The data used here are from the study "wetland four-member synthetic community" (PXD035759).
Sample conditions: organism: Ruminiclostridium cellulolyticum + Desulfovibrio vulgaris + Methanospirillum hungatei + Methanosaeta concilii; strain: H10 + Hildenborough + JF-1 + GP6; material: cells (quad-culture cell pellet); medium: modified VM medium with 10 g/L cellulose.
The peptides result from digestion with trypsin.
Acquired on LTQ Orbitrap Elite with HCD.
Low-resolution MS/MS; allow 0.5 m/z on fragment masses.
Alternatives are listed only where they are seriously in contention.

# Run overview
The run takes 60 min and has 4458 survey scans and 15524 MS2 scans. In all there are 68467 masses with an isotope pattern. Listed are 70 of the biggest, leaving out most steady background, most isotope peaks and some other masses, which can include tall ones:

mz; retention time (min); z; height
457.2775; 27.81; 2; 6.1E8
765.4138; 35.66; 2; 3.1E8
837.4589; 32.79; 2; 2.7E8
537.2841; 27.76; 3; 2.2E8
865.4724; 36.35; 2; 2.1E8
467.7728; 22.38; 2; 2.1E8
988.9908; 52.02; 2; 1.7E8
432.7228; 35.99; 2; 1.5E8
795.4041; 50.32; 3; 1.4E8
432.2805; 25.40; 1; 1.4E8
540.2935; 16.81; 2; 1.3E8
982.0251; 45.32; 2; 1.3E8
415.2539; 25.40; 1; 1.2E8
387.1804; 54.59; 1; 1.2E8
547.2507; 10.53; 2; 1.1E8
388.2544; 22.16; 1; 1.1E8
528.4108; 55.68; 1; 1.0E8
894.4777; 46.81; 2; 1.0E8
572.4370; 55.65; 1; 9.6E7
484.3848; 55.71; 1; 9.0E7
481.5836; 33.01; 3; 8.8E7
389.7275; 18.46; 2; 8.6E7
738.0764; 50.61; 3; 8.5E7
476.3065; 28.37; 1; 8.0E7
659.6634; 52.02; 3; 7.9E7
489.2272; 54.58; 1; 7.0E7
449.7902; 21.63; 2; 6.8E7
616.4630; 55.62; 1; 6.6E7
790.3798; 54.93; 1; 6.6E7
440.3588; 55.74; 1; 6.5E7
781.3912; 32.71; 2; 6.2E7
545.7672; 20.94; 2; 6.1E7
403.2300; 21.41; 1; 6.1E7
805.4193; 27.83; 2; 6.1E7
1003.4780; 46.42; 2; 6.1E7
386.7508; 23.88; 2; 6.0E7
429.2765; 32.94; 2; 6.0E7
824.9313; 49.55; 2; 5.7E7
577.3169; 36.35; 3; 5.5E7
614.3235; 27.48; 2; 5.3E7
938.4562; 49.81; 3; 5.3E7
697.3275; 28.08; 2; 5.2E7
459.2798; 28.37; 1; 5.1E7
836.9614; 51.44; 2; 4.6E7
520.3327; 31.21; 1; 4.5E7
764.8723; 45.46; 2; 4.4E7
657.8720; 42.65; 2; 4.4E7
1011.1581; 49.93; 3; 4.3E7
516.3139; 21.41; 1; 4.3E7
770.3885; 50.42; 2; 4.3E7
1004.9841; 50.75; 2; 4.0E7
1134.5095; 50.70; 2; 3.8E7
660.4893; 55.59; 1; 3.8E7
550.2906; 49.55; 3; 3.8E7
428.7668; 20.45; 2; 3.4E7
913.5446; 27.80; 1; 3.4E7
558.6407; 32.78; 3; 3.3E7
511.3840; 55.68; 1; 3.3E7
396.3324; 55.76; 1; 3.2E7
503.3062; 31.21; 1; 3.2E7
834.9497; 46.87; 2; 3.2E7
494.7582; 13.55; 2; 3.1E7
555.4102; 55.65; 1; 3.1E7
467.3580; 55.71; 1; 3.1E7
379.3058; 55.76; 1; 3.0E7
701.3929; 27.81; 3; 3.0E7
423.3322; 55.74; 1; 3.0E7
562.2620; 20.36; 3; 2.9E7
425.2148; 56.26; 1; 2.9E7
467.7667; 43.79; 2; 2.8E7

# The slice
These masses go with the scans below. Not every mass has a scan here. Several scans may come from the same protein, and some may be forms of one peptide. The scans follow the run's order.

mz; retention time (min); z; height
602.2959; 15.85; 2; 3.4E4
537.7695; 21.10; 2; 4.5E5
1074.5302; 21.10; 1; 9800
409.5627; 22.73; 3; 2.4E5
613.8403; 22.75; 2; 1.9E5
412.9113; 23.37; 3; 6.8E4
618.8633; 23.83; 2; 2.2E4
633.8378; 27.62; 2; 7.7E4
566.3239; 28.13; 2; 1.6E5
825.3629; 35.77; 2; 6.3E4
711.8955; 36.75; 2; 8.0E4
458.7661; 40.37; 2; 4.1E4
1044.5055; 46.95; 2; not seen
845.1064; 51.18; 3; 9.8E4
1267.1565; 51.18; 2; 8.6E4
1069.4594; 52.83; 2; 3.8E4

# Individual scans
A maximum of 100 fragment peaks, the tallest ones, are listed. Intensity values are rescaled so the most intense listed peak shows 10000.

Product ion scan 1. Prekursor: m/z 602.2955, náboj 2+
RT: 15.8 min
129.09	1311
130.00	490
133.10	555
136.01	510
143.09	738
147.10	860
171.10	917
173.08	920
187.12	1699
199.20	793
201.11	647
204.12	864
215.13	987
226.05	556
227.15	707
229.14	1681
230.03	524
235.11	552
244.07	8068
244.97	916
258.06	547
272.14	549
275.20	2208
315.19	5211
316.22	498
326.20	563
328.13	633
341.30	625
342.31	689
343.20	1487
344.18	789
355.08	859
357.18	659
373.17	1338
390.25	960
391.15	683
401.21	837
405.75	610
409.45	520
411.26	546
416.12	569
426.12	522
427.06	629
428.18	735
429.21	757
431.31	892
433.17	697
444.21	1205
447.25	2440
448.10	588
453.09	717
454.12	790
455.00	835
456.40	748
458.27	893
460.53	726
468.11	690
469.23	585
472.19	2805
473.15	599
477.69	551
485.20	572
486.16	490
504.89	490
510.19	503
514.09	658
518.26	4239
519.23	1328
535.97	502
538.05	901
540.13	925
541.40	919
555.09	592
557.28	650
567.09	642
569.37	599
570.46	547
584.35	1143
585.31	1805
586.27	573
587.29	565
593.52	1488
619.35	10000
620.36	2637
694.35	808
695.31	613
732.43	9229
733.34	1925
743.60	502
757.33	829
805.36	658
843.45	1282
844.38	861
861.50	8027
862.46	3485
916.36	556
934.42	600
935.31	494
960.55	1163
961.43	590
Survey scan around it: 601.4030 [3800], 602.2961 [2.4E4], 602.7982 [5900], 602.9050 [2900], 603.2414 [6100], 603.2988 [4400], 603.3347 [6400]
Peptide: AGDVEITAGDAGK - 50%; alternatively AGDVELTAGDAGK - 50%
I/L variants: identical fragment masses.
Protein: MTH865-like family protein (MCON_1131, F4BZN9, Methanothrix soehngenii)
Labelled peaks (top candidate): 129.09 b2; 147.10 y1; 187.12 y2-NH3; 204.12 y2; 226.05 b3-H2O; 244.07 b3; 275.20 y3; 315.19 a4; 343.20 b4; 373.17 y4-NH3; 390.25 y4; 429.21 y5-H2O; 431.31 y9^2+; 444.21 a5; 447.25 y5; 448.10 y5 M+1; 472.19 b5; 473.15 b5 M+1; 518.26 y6; 519.23 y6 M+1; 585.31 b6; 586.27 b6 M+1; 593.52 parent-H2O^2+; 619.35 y7; 620.36 y7 M+1; 732.43 y8; 733.34 y8 M+1; 757.33 b8; 843.45 y9-H2O; 844.38 y9-H2O M+1; 861.50 y9; 862.46 y9 M+1; 960.55 y10; 961.43 y10 M+1

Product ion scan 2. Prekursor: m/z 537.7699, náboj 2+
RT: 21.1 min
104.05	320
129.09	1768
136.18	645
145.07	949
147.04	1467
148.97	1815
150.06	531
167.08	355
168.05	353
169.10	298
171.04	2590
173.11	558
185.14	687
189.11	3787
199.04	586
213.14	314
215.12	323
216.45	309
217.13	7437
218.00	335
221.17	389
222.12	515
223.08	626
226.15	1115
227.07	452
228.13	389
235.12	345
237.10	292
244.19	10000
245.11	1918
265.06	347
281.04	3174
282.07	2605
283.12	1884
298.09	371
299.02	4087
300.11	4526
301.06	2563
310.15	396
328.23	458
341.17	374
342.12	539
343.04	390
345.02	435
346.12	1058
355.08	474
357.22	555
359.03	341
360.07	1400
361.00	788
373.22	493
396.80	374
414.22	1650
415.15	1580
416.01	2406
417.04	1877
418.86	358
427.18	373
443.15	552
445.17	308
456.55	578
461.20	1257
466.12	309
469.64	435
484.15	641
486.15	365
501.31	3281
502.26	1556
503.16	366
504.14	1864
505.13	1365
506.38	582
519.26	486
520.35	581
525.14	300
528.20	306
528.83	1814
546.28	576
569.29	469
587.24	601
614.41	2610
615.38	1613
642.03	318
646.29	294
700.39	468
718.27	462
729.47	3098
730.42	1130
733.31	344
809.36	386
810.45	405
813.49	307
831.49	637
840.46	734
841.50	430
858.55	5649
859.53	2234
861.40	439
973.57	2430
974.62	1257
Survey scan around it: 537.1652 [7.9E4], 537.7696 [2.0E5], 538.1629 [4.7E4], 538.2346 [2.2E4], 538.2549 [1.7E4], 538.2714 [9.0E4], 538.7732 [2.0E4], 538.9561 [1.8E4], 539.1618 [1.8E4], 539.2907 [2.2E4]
Peptide: TDEDLSGIPK - 99%
Protein: Phage protein (Ccel_3309, B8I142)
Labelled peaks: 129.09 y1-H2O; 147.04 y1; 189.11 a2; 199.04 b2-H2O; 217.13 b2; 226.15 y2-H2O; 244.19 y2; 328.23 b3-H2O; 346.12 b3; 357.22 y3; 414.22 y4; 443.15 b4-H2O; 461.20 b4; 501.31 y5; 528.83 parent-H2O^2+; 546.28 a5; 614.41 y6; 700.39 b7-H2O; 718.27 b7; 729.47 y7; 730.42 y7 M+1; 813.49 b8-H2O; 831.49 b8; 840.46 y8-H2O; 858.55 y8; 859.53 y8 M+1; 973.57 y9; 974.62 y9 M+1

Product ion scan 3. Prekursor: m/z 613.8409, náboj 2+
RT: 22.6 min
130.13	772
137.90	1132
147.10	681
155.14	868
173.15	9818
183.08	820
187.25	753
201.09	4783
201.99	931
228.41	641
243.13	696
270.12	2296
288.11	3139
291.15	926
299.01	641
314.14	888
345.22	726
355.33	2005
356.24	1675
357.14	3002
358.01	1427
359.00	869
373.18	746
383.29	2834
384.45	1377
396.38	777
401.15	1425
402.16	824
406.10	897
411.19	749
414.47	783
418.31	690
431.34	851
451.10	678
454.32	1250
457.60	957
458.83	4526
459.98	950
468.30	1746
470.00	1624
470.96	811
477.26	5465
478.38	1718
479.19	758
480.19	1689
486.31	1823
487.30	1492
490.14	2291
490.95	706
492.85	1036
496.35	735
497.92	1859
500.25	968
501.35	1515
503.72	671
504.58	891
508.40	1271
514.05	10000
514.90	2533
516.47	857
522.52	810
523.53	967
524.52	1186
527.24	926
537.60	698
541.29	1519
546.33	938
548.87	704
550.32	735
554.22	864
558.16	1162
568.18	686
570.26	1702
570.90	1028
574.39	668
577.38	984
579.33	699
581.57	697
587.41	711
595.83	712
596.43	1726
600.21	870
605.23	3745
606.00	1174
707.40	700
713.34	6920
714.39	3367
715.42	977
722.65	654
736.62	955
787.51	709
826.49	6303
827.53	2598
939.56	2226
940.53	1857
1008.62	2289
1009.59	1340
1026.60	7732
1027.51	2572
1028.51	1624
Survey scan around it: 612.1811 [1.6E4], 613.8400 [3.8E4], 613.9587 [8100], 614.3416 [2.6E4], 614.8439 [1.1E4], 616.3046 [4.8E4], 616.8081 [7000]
Peptide: SLSLLVHGEGSK - 99%
Protein: DNA-directed RNA polymerase subunit alpha (rpoA, B8I808)
Labelled peaks: 130.13 y1-NH3; 147.10 y1; 173.15 a2; 183.08 b2-H2O; 201.09 b2; 270.12 b3-H2O; 288.11 b3; 291.15 y3; 357.14 y7^2+; 373.18 a4; 383.29 b4-H2O; 401.15 b4; 477.26 y5; 478.38 y5 M+1; 486.31 a5; 496.35 b5-H2O; 514.05 y10^2+; 605.23 parent-H2O^2+; 713.34 y7; 714.39 y7 M+1; 826.49 y8; 827.53 y8 M+1; 939.56 y9; 1026.60 y10; 1027.51 y10 M+1

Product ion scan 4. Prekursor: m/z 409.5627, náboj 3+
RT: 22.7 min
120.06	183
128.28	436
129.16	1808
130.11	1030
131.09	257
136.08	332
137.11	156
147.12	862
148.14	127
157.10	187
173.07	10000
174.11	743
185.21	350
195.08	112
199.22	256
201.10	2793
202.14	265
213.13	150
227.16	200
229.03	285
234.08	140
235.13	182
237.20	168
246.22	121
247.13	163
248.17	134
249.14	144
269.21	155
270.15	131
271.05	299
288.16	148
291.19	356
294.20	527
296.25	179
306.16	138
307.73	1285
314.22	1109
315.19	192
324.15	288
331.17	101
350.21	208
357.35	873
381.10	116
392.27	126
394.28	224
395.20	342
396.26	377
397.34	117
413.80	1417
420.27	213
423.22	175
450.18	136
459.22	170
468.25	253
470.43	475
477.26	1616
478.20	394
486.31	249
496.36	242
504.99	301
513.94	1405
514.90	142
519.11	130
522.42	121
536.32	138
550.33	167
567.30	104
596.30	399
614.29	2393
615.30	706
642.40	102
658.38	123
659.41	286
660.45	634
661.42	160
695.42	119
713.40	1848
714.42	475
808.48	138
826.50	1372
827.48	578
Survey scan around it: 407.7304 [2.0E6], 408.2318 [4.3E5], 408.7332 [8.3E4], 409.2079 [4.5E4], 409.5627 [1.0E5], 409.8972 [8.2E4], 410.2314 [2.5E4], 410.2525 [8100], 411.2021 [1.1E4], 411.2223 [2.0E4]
Same neutral mass as scan 3, at another charge and at about the same time. Recurring here: that scan's b2, y1, y3, y5, y7, y7^2+, y8 and y10^2+.
Peptide: SLSLLVHGEGSK - 99%
Protein: DNA-directed RNA polymerase subunit alpha (rpoA, B8I808)
Labelled peaks: 129.16 y1-H2O; 147.12 y1; 173.07 a2; 201.10 b2; 291.19 y3; 314.22 y9^3+; 357.35 y7^2+; 413.80 y8^2+; 420.27 y4; 470.43 y9^2+; 477.26 y5; 478.20 y5 M+1; 486.31 a5; 496.36 b5-H2O; 513.94 y10^2+; 596.30 y6-H2O; 614.29 y6; 615.30 y6 M+1; 713.40 y7; 714.42 y7 M+1; 826.50 y8; 827.48 y8 M+1

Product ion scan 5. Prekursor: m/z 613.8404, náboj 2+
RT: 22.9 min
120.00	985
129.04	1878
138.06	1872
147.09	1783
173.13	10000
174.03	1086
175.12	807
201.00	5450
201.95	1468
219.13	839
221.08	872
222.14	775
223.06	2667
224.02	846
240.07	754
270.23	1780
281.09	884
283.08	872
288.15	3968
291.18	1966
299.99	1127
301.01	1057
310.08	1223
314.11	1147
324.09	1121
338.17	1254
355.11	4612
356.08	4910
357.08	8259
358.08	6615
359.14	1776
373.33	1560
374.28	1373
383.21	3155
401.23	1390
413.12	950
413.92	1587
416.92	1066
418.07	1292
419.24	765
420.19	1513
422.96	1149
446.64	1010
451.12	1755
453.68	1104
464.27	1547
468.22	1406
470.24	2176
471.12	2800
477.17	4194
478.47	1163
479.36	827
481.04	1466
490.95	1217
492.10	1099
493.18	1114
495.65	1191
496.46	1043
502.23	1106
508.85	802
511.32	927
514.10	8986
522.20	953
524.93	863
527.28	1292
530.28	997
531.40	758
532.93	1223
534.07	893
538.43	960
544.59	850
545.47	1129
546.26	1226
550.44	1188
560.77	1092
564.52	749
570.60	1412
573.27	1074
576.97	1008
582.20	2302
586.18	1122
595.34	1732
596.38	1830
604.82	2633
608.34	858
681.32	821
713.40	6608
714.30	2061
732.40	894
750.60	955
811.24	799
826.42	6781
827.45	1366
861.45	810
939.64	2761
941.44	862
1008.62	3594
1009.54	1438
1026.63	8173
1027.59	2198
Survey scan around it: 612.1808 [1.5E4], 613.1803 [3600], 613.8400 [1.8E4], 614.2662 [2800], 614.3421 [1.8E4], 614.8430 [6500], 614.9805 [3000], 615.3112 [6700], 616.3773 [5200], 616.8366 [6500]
The same neutral mass as scan 4, in a different charge state and at about the same time. Recurring here: that scan's y1, y3, y4, y5, y7, y7^2+, y8 and y8^2+.
Peptide: SLSLLVHGEGSK - 99%
Protein: DNA-directed RNA polymerase subunit alpha (rpoA, B8I808)
Labelled peaks: 147.09 y1; 173.13 a2; 201.00 b2; 270.23 b3-H2O; 288.15 b3; 291.18 y3; 357.08 y7^2+; 373.33 a4; 383.21 b4-H2O; 401.23 b4; 413.92 y8^2+; 420.19 y4; 477.17 y5; 514.10 y10^2+ or b5; 595.34 b6-H2O; 604.82 parent-H2O^2+; 713.40 y7; 714.30 y7 M+1; 732.40 b7-H2O; 826.42 y8; 827.45 y8 M+1; 939.64 y9; 1026.63 y10; 1027.59 y10 M+1

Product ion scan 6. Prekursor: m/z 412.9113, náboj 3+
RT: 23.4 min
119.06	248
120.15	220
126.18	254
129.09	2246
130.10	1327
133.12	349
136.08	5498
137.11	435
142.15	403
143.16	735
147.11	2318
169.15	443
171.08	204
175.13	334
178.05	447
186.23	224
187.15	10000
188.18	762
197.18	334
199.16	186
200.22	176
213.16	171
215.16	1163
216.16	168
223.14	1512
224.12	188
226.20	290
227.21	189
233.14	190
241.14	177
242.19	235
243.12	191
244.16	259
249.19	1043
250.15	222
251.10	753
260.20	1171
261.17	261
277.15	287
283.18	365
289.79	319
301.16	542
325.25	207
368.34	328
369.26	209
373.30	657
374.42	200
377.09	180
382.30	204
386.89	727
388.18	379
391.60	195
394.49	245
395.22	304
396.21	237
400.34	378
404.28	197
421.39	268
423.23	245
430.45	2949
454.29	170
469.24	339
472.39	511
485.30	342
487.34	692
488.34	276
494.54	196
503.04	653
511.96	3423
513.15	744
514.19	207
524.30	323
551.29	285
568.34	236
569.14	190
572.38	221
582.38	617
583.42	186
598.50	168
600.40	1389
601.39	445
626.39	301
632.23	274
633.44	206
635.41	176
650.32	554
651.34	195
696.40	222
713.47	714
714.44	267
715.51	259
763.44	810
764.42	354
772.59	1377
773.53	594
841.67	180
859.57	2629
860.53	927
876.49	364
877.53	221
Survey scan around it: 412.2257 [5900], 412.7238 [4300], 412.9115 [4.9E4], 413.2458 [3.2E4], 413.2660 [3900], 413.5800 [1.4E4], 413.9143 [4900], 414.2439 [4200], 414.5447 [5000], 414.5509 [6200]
Peptide: TLYSGDKVILK - 99%
Protein: Carbohydrate-binding family 25 protein (Ccel_2169, B8I478)
Labelled peaks: 129.09 y1-H2O; 136.08 Imm-Y; 147.11 y1; 187.15 a2; 197.18 b2-H2O; 215.16 b2; 242.19 y2-H2O; 260.20 y2; 373.30 y3; 374.42 y3 M+1; 430.45 y8^2+; 472.39 y4; 511.96 y9^2+; 568.34 y10^2+; 600.40 y5; 601.39 y5 M+1; 772.59 y7; 773.53 y7 M+1; 859.57 y8; 860.53 y8 M+1

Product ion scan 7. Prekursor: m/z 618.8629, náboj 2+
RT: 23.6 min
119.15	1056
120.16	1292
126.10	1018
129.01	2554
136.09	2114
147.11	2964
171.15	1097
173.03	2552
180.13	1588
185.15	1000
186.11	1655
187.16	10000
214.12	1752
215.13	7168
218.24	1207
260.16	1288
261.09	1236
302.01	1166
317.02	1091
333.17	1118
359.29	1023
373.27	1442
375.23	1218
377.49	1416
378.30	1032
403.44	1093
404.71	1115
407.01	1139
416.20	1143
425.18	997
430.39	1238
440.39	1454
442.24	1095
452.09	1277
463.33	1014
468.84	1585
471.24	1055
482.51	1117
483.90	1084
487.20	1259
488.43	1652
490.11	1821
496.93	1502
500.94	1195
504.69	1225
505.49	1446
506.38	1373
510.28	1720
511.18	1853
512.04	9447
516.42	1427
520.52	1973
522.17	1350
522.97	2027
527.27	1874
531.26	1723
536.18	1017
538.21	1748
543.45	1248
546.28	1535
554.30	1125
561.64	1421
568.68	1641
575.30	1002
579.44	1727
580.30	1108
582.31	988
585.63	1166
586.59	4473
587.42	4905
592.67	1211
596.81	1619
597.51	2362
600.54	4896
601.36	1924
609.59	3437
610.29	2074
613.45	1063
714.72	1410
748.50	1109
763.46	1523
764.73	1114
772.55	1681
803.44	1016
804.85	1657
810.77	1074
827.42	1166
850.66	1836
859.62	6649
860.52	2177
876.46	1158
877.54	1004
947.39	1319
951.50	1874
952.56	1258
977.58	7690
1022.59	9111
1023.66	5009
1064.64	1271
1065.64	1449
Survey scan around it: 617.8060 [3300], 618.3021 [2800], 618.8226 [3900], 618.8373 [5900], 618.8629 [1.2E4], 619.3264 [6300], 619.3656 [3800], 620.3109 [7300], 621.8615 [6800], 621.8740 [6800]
Same neutral mass as scan 6, in a different charge state and at about the same time. The peaks in common include scan 6's b2, y1, y2, y3, y5, y7, y8 and y9^2+.
Peptide: TLYSGDKVILK - 99%
Protein: Carbohydrate-binding family 25 protein (Ccel_2169, B8I478)
Labelled peaks: 136.09 Imm-Y; 147.11 y1; 187.16 a2; 215.13 b2; 260.16 y2; 373.27 y3; 512.04 y9^2+; 600.54 y5; 601.36 y5 M+1; 609.59 parent-H2O^2+; 772.55 y7; 859.62 y8; 860.52 y8 M+1; 977.58 b9; 1022.59 y9; 1023.66 y9 M+1

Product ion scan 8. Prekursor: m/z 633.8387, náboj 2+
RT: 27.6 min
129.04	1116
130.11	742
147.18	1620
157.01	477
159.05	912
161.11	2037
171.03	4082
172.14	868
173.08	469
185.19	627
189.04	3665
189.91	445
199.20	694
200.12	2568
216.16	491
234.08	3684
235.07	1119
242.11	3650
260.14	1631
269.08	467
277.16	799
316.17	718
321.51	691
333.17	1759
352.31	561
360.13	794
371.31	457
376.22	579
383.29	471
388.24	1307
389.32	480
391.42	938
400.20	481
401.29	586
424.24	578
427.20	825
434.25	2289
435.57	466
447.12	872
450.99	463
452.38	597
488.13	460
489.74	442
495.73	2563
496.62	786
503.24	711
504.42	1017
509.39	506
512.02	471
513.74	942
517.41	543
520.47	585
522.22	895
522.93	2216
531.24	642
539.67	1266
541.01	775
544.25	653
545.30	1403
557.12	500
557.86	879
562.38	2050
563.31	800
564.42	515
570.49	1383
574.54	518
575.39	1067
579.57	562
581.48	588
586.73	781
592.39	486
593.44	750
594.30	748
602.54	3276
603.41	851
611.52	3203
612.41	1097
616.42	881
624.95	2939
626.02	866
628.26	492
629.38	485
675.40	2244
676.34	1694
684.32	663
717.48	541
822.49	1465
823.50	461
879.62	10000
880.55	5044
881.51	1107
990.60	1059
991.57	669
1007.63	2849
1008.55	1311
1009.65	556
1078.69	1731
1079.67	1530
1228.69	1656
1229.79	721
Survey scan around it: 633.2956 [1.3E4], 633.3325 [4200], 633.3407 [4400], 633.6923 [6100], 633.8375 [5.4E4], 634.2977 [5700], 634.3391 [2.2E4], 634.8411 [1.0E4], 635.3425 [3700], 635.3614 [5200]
Peptide: TSAQGFIQTVSK - 99%
Protein: NLP/P60 protein (Ccel_0033, B8I3U4)
Labelled peaks: 129.04 y1-H2O; 147.18 y1; 161.11 a2; 171.03 b2-H2O; 189.04 b2; 216.16 y2-H2O; 234.08 y2; 242.11 b3-H2O; 260.14 b3; 316.17 y3-NH3; 333.17 y3; 360.13 a4; 371.31 b4-NH3; 388.24 b4; 389.32 b4 M+1; 427.20 b5-H2O; 434.25 y4; 504.42 y9^2+; 544.25 y5-H2O; 545.30 y5-NH3; 562.38 y5; 563.31 y5 M+1; 575.39 b6-NH3; 592.39 b6; 624.95 parent-H2O^2+; 675.40 y6; 822.49 y7; 823.50 y7 M+1; 879.62 y8; 880.55 y8 M+1; 990.60 y9-NH3; 991.57 y9-NH3 M+1; 1007.63 y9; 1008.55 y9 M+1; 1078.69 y10

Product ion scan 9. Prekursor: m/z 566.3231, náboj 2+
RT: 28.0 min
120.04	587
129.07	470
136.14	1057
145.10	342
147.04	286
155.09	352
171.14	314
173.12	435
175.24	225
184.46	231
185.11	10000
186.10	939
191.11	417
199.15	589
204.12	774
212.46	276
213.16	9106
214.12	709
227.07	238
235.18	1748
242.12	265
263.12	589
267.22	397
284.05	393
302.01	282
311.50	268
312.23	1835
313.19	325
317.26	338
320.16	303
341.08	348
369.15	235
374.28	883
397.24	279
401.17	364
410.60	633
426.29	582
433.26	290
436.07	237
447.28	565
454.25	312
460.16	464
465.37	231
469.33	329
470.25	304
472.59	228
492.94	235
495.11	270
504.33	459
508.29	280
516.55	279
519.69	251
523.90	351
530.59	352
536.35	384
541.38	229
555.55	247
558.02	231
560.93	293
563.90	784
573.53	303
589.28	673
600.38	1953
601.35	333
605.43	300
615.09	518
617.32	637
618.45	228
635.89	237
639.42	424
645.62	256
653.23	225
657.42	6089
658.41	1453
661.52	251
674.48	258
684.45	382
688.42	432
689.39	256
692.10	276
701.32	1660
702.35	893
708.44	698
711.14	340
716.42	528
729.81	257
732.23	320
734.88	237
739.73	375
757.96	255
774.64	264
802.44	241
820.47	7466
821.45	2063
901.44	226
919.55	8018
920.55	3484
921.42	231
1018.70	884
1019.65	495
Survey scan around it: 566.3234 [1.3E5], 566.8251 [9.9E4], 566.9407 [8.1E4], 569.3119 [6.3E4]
Peptide: IVVYGPEGIGK - 99%
Protein: Phage protein (Ccel_3309, B8I142)
Labelled peaks: 136.14 Imm-Y; 185.11 a2; 204.12 y2; 213.16 b2; 312.23 b3; 317.26 y3; 374.28 y4; 600.38 y6; 601.35 y6 M+1; 639.42 y7-H2O; 657.42 y7; 658.41 y7 M+1; 802.44 y8-H2O; 820.47 y8; 821.45 y8 M+1; 919.55 y9; 920.55 y9 M+1; 1018.70 y10; 1019.65 y10 M+1

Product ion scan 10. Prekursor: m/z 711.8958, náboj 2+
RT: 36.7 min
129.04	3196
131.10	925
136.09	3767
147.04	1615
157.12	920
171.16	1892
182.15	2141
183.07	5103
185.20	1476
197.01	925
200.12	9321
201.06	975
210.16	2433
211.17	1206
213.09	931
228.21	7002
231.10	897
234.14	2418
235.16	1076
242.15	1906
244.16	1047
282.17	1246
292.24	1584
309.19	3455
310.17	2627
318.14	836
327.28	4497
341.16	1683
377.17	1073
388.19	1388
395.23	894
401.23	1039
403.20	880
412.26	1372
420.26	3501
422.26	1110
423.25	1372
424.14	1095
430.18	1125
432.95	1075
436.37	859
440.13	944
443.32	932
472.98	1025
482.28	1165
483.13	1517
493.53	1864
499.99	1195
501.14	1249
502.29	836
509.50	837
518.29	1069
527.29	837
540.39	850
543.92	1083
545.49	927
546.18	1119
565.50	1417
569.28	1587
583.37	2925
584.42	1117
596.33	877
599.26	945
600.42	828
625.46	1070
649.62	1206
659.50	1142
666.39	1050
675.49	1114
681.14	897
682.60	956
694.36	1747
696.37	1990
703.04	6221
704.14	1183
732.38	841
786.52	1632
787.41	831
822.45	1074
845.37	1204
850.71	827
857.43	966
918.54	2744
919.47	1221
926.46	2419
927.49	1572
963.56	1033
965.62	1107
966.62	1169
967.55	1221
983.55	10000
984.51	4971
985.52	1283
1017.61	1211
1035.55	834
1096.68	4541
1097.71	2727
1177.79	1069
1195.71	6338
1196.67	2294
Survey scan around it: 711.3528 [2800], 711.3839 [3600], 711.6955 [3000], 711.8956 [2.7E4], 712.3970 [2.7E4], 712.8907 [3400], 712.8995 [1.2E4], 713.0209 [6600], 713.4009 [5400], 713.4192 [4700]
Peptide: QVVLGTELYSVSK - 99%
Protein: NLP/P60 protein (Ccel_0033, B8I3U4)
Labelled peaks: 136.09 Imm-Y; 147.04 y1; 200.12 a2; 210.16 b2-H2O; 228.21 b2; 234.14 y2; 309.19 b3-H2O; 327.28 b3; 420.26 y4; 422.26 b4-H2O; 423.25 b4-NH3; 583.37 y5; 584.42 y5 M+1; 696.37 y6; 703.04 parent-H2O^2+; 926.46 y8; 927.49 y8 M+1; 983.55 y9; 984.51 y9 M+1; 1096.68 y10; 1097.71 y10 M+1; 1195.71 y11; 1196.67 y11 M+1

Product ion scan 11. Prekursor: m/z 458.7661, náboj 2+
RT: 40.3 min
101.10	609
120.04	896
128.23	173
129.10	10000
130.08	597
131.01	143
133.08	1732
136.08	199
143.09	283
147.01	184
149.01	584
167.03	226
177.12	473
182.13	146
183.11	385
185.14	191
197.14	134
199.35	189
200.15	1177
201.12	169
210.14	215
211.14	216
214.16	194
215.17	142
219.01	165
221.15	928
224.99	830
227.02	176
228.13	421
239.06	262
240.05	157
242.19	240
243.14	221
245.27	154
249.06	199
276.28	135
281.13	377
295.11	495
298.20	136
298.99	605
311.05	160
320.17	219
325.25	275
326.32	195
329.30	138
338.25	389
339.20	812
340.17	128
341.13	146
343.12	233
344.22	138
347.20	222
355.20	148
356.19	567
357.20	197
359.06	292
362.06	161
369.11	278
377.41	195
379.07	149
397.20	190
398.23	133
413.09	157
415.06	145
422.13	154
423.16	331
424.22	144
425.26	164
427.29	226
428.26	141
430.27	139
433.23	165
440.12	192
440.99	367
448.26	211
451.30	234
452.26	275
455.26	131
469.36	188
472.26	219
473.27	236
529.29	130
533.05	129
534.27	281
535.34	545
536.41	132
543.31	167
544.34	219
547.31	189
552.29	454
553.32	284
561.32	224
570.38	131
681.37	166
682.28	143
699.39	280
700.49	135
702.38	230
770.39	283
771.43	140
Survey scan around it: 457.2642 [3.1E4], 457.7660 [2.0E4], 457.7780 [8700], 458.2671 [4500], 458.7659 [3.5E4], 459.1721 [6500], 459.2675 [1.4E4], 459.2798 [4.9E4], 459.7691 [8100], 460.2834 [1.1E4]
Peptide: unknown

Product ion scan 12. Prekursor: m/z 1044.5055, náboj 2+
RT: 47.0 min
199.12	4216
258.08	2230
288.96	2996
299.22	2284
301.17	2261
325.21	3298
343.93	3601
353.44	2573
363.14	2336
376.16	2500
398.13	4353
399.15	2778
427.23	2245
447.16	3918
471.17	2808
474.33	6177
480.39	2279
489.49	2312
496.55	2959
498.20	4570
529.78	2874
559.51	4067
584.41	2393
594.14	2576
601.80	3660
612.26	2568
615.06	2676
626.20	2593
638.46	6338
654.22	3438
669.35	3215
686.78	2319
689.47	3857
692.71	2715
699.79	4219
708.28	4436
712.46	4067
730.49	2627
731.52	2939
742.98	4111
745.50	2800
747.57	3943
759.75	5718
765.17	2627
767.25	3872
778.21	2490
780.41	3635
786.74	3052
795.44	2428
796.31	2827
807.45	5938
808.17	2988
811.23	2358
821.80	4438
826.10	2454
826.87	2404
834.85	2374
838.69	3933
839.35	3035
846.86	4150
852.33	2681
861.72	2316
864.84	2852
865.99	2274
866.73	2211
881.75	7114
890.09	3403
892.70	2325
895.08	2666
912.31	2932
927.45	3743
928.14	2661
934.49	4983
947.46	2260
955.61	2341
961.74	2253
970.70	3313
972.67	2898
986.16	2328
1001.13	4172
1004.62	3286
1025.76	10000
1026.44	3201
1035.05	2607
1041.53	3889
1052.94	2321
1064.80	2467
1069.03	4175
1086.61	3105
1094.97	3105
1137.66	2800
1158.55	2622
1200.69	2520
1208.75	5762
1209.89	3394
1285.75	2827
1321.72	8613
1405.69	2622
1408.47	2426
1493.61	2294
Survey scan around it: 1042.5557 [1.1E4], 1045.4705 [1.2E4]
Peptide: YDNFNILAQQTGEFTQAK - 90%
Protein: Periplasmic binding protein/LacI transcriptional regulator (Ccel_1223, B8I0K4)
Labelled peaks: 376.16 b3-NH3; 447.16 y4; 626.20 a5; 654.22 b5; 767.25 b6; 780.41 y7; 881.75 y8; 934.49 b8-NH3; 1137.66 y10; 1208.75 y11; 1209.89 y11 M+1; 1321.72 y12

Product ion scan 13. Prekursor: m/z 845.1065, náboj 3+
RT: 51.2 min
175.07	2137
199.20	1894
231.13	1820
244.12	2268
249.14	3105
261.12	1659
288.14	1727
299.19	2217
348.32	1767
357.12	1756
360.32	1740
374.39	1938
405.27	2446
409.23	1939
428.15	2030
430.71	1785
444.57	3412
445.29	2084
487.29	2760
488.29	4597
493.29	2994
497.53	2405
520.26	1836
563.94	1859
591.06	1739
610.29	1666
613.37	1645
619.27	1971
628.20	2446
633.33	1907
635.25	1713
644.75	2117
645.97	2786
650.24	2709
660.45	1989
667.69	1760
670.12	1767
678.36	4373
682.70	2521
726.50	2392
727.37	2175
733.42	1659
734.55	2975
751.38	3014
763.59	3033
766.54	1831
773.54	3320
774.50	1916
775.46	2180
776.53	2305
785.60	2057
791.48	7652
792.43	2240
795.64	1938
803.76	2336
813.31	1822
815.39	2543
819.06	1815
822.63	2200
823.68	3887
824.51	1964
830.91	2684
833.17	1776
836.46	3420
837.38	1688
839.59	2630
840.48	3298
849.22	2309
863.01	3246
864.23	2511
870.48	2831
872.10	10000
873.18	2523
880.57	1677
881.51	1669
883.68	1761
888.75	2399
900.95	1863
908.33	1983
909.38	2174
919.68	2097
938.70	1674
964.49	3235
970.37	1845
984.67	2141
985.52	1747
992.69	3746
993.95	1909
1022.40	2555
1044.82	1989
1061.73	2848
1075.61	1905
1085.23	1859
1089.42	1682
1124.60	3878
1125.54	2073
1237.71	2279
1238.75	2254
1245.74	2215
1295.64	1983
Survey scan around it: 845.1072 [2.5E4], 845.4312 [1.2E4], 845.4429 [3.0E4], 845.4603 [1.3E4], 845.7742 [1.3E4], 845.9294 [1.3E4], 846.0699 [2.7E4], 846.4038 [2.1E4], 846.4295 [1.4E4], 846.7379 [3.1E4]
Peptide: YIGGSEALPPPLTLDEETYLLNK - 99%
Protein: RNA polymerase sigma factor (Ccel_2062, B8I3X5)
Labelled peaks: 244.12 y2-NH3 or y4^2+; 249.14 a2; 261.12 y2; 374.39 y3; 487.29 y4; 633.33 y5-NH3; 650.24 y5 or a7; 670.12 y11^2+; 678.36 b7; 726.50 y12^2+; 733.42 y6-H2O; 751.38 y6; 791.48 b8; 792.43 b8 M+1; 823.68 y14^2+; 870.48 b9-H2O; 872.10 y15^2+; 880.57 y7; 964.49 y17^2+; 1124.60 y9; 1125.54 y9 M+1; 1237.71 y10

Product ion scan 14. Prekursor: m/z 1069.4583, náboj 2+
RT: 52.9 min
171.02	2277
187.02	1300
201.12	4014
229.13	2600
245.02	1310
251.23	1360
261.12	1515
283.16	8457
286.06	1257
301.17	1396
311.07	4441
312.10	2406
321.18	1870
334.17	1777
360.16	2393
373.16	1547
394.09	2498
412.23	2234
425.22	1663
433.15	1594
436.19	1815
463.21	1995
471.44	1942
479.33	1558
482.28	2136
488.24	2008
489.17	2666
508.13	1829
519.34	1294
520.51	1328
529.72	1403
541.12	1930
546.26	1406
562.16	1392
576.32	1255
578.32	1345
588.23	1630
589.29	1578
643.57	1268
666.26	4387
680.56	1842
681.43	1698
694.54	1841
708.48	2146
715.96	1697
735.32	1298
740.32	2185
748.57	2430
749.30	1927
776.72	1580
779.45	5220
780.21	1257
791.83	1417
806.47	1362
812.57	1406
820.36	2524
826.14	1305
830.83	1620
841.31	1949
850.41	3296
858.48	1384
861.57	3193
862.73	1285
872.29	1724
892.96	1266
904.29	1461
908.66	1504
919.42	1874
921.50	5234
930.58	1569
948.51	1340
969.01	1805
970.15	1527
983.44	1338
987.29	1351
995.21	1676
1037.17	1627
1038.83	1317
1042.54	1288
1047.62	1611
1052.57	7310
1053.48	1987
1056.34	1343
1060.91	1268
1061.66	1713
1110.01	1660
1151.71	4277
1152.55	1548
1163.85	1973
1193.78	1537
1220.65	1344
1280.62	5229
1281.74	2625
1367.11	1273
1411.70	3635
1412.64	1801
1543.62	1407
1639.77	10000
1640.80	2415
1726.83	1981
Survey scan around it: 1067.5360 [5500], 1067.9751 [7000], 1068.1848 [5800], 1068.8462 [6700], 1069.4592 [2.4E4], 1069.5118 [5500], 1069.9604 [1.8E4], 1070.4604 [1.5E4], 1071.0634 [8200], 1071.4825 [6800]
Peptide: YFTSPMMEVMAAIDDDSSK - 99%
Protein: Flagellar biosynthesis protein FlhF (Ccel_2030, B8I3N3)
Labelled peaks: 283.16 a2; 311.07 b2; 321.18 y3; 412.23 b3; 436.19 y4; 576.32 y11^2+; 578.32 b5-H2O; 666.26 y6; 779.45 y7; 820.36 y15^2+; 850.41 y8; 858.48 b7; 921.50 y9; 1052.57 y10; 1053.48 y10 M+1; 1151.71 y11; 1152.55 y11 M+1; 1280.62 y12; 1281.74 y12 M+1; 1411.70 y13; 1412.64 y13 M+1; 1639.77 y15; 1640.80 y15 M+1; 1726.83 y16

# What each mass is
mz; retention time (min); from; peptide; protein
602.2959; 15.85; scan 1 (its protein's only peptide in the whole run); AGDVEITAGDAGK (I or L uncertain); MTH865-like family protein (F4BZN9) (rests on one peptide)
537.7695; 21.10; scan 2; TDEDLSGIPK; Phage protein (B8I142)
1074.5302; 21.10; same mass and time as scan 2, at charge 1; TDEDLSGIPK; Phage protein (B8I142)
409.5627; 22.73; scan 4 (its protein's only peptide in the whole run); SLSLLVHGEGSK; rpoA (rests on one peptide)
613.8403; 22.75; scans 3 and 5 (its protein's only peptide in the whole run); SLSLLVHGEGSK; rpoA (rests on one peptide)
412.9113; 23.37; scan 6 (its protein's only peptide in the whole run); TLYSGDKVILK; Carbohydrate-binding family 25 protein (B8I478) (rests on one peptide)
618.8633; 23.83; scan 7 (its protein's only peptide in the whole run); TLYSGDKVILK; Carbohydrate-binding family 25 protein (B8I478) (rests on one peptide)
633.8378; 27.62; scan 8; TSAQGFIQTVSK; NLP/P60 protein (B8I3U4)
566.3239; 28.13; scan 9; IVVYGPEGIGK; Phage protein (B8I142)
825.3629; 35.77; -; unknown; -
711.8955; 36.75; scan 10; QVVLGTELYSVSK; NLP/P60 protein (B8I3U4)
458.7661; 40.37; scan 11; unknown; -
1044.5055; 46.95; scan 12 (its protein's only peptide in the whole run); YDNFNILAQQTGEFTQAK; Periplasmic binding protein/LacI transcriptional regulator (B8I0K4) (rests on one peptide)
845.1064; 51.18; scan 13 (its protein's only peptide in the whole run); YIGGSEALPPPLTLDEETYLLNK; RNA polymerase sigma factor (B8I3X5) (rests on one peptide)
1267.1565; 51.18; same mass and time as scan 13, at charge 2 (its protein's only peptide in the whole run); YIGGSEALPPPLTLDEETYLLNK; RNA polymerase sigma factor (B8I3X5) (rests on one peptide)
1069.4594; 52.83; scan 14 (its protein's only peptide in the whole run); YFTSPMMEVMAAIDDDSSK; Flagellar biosynthesis protein FlhF (B8I3N3) (rests on one peptide)

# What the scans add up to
- Scans 2 and 9: 2 peptides of Phage protein (Ccel_3309, B8I142). These scans cover residues 14-24 and 313-322 of its 388 residues.
- Scans 8 and 10: 2 peptides of NLP/P60 protein (Ccel_0033, B8I3U4). These scans cover residues 139-151 and 186-197 of its 308 residues.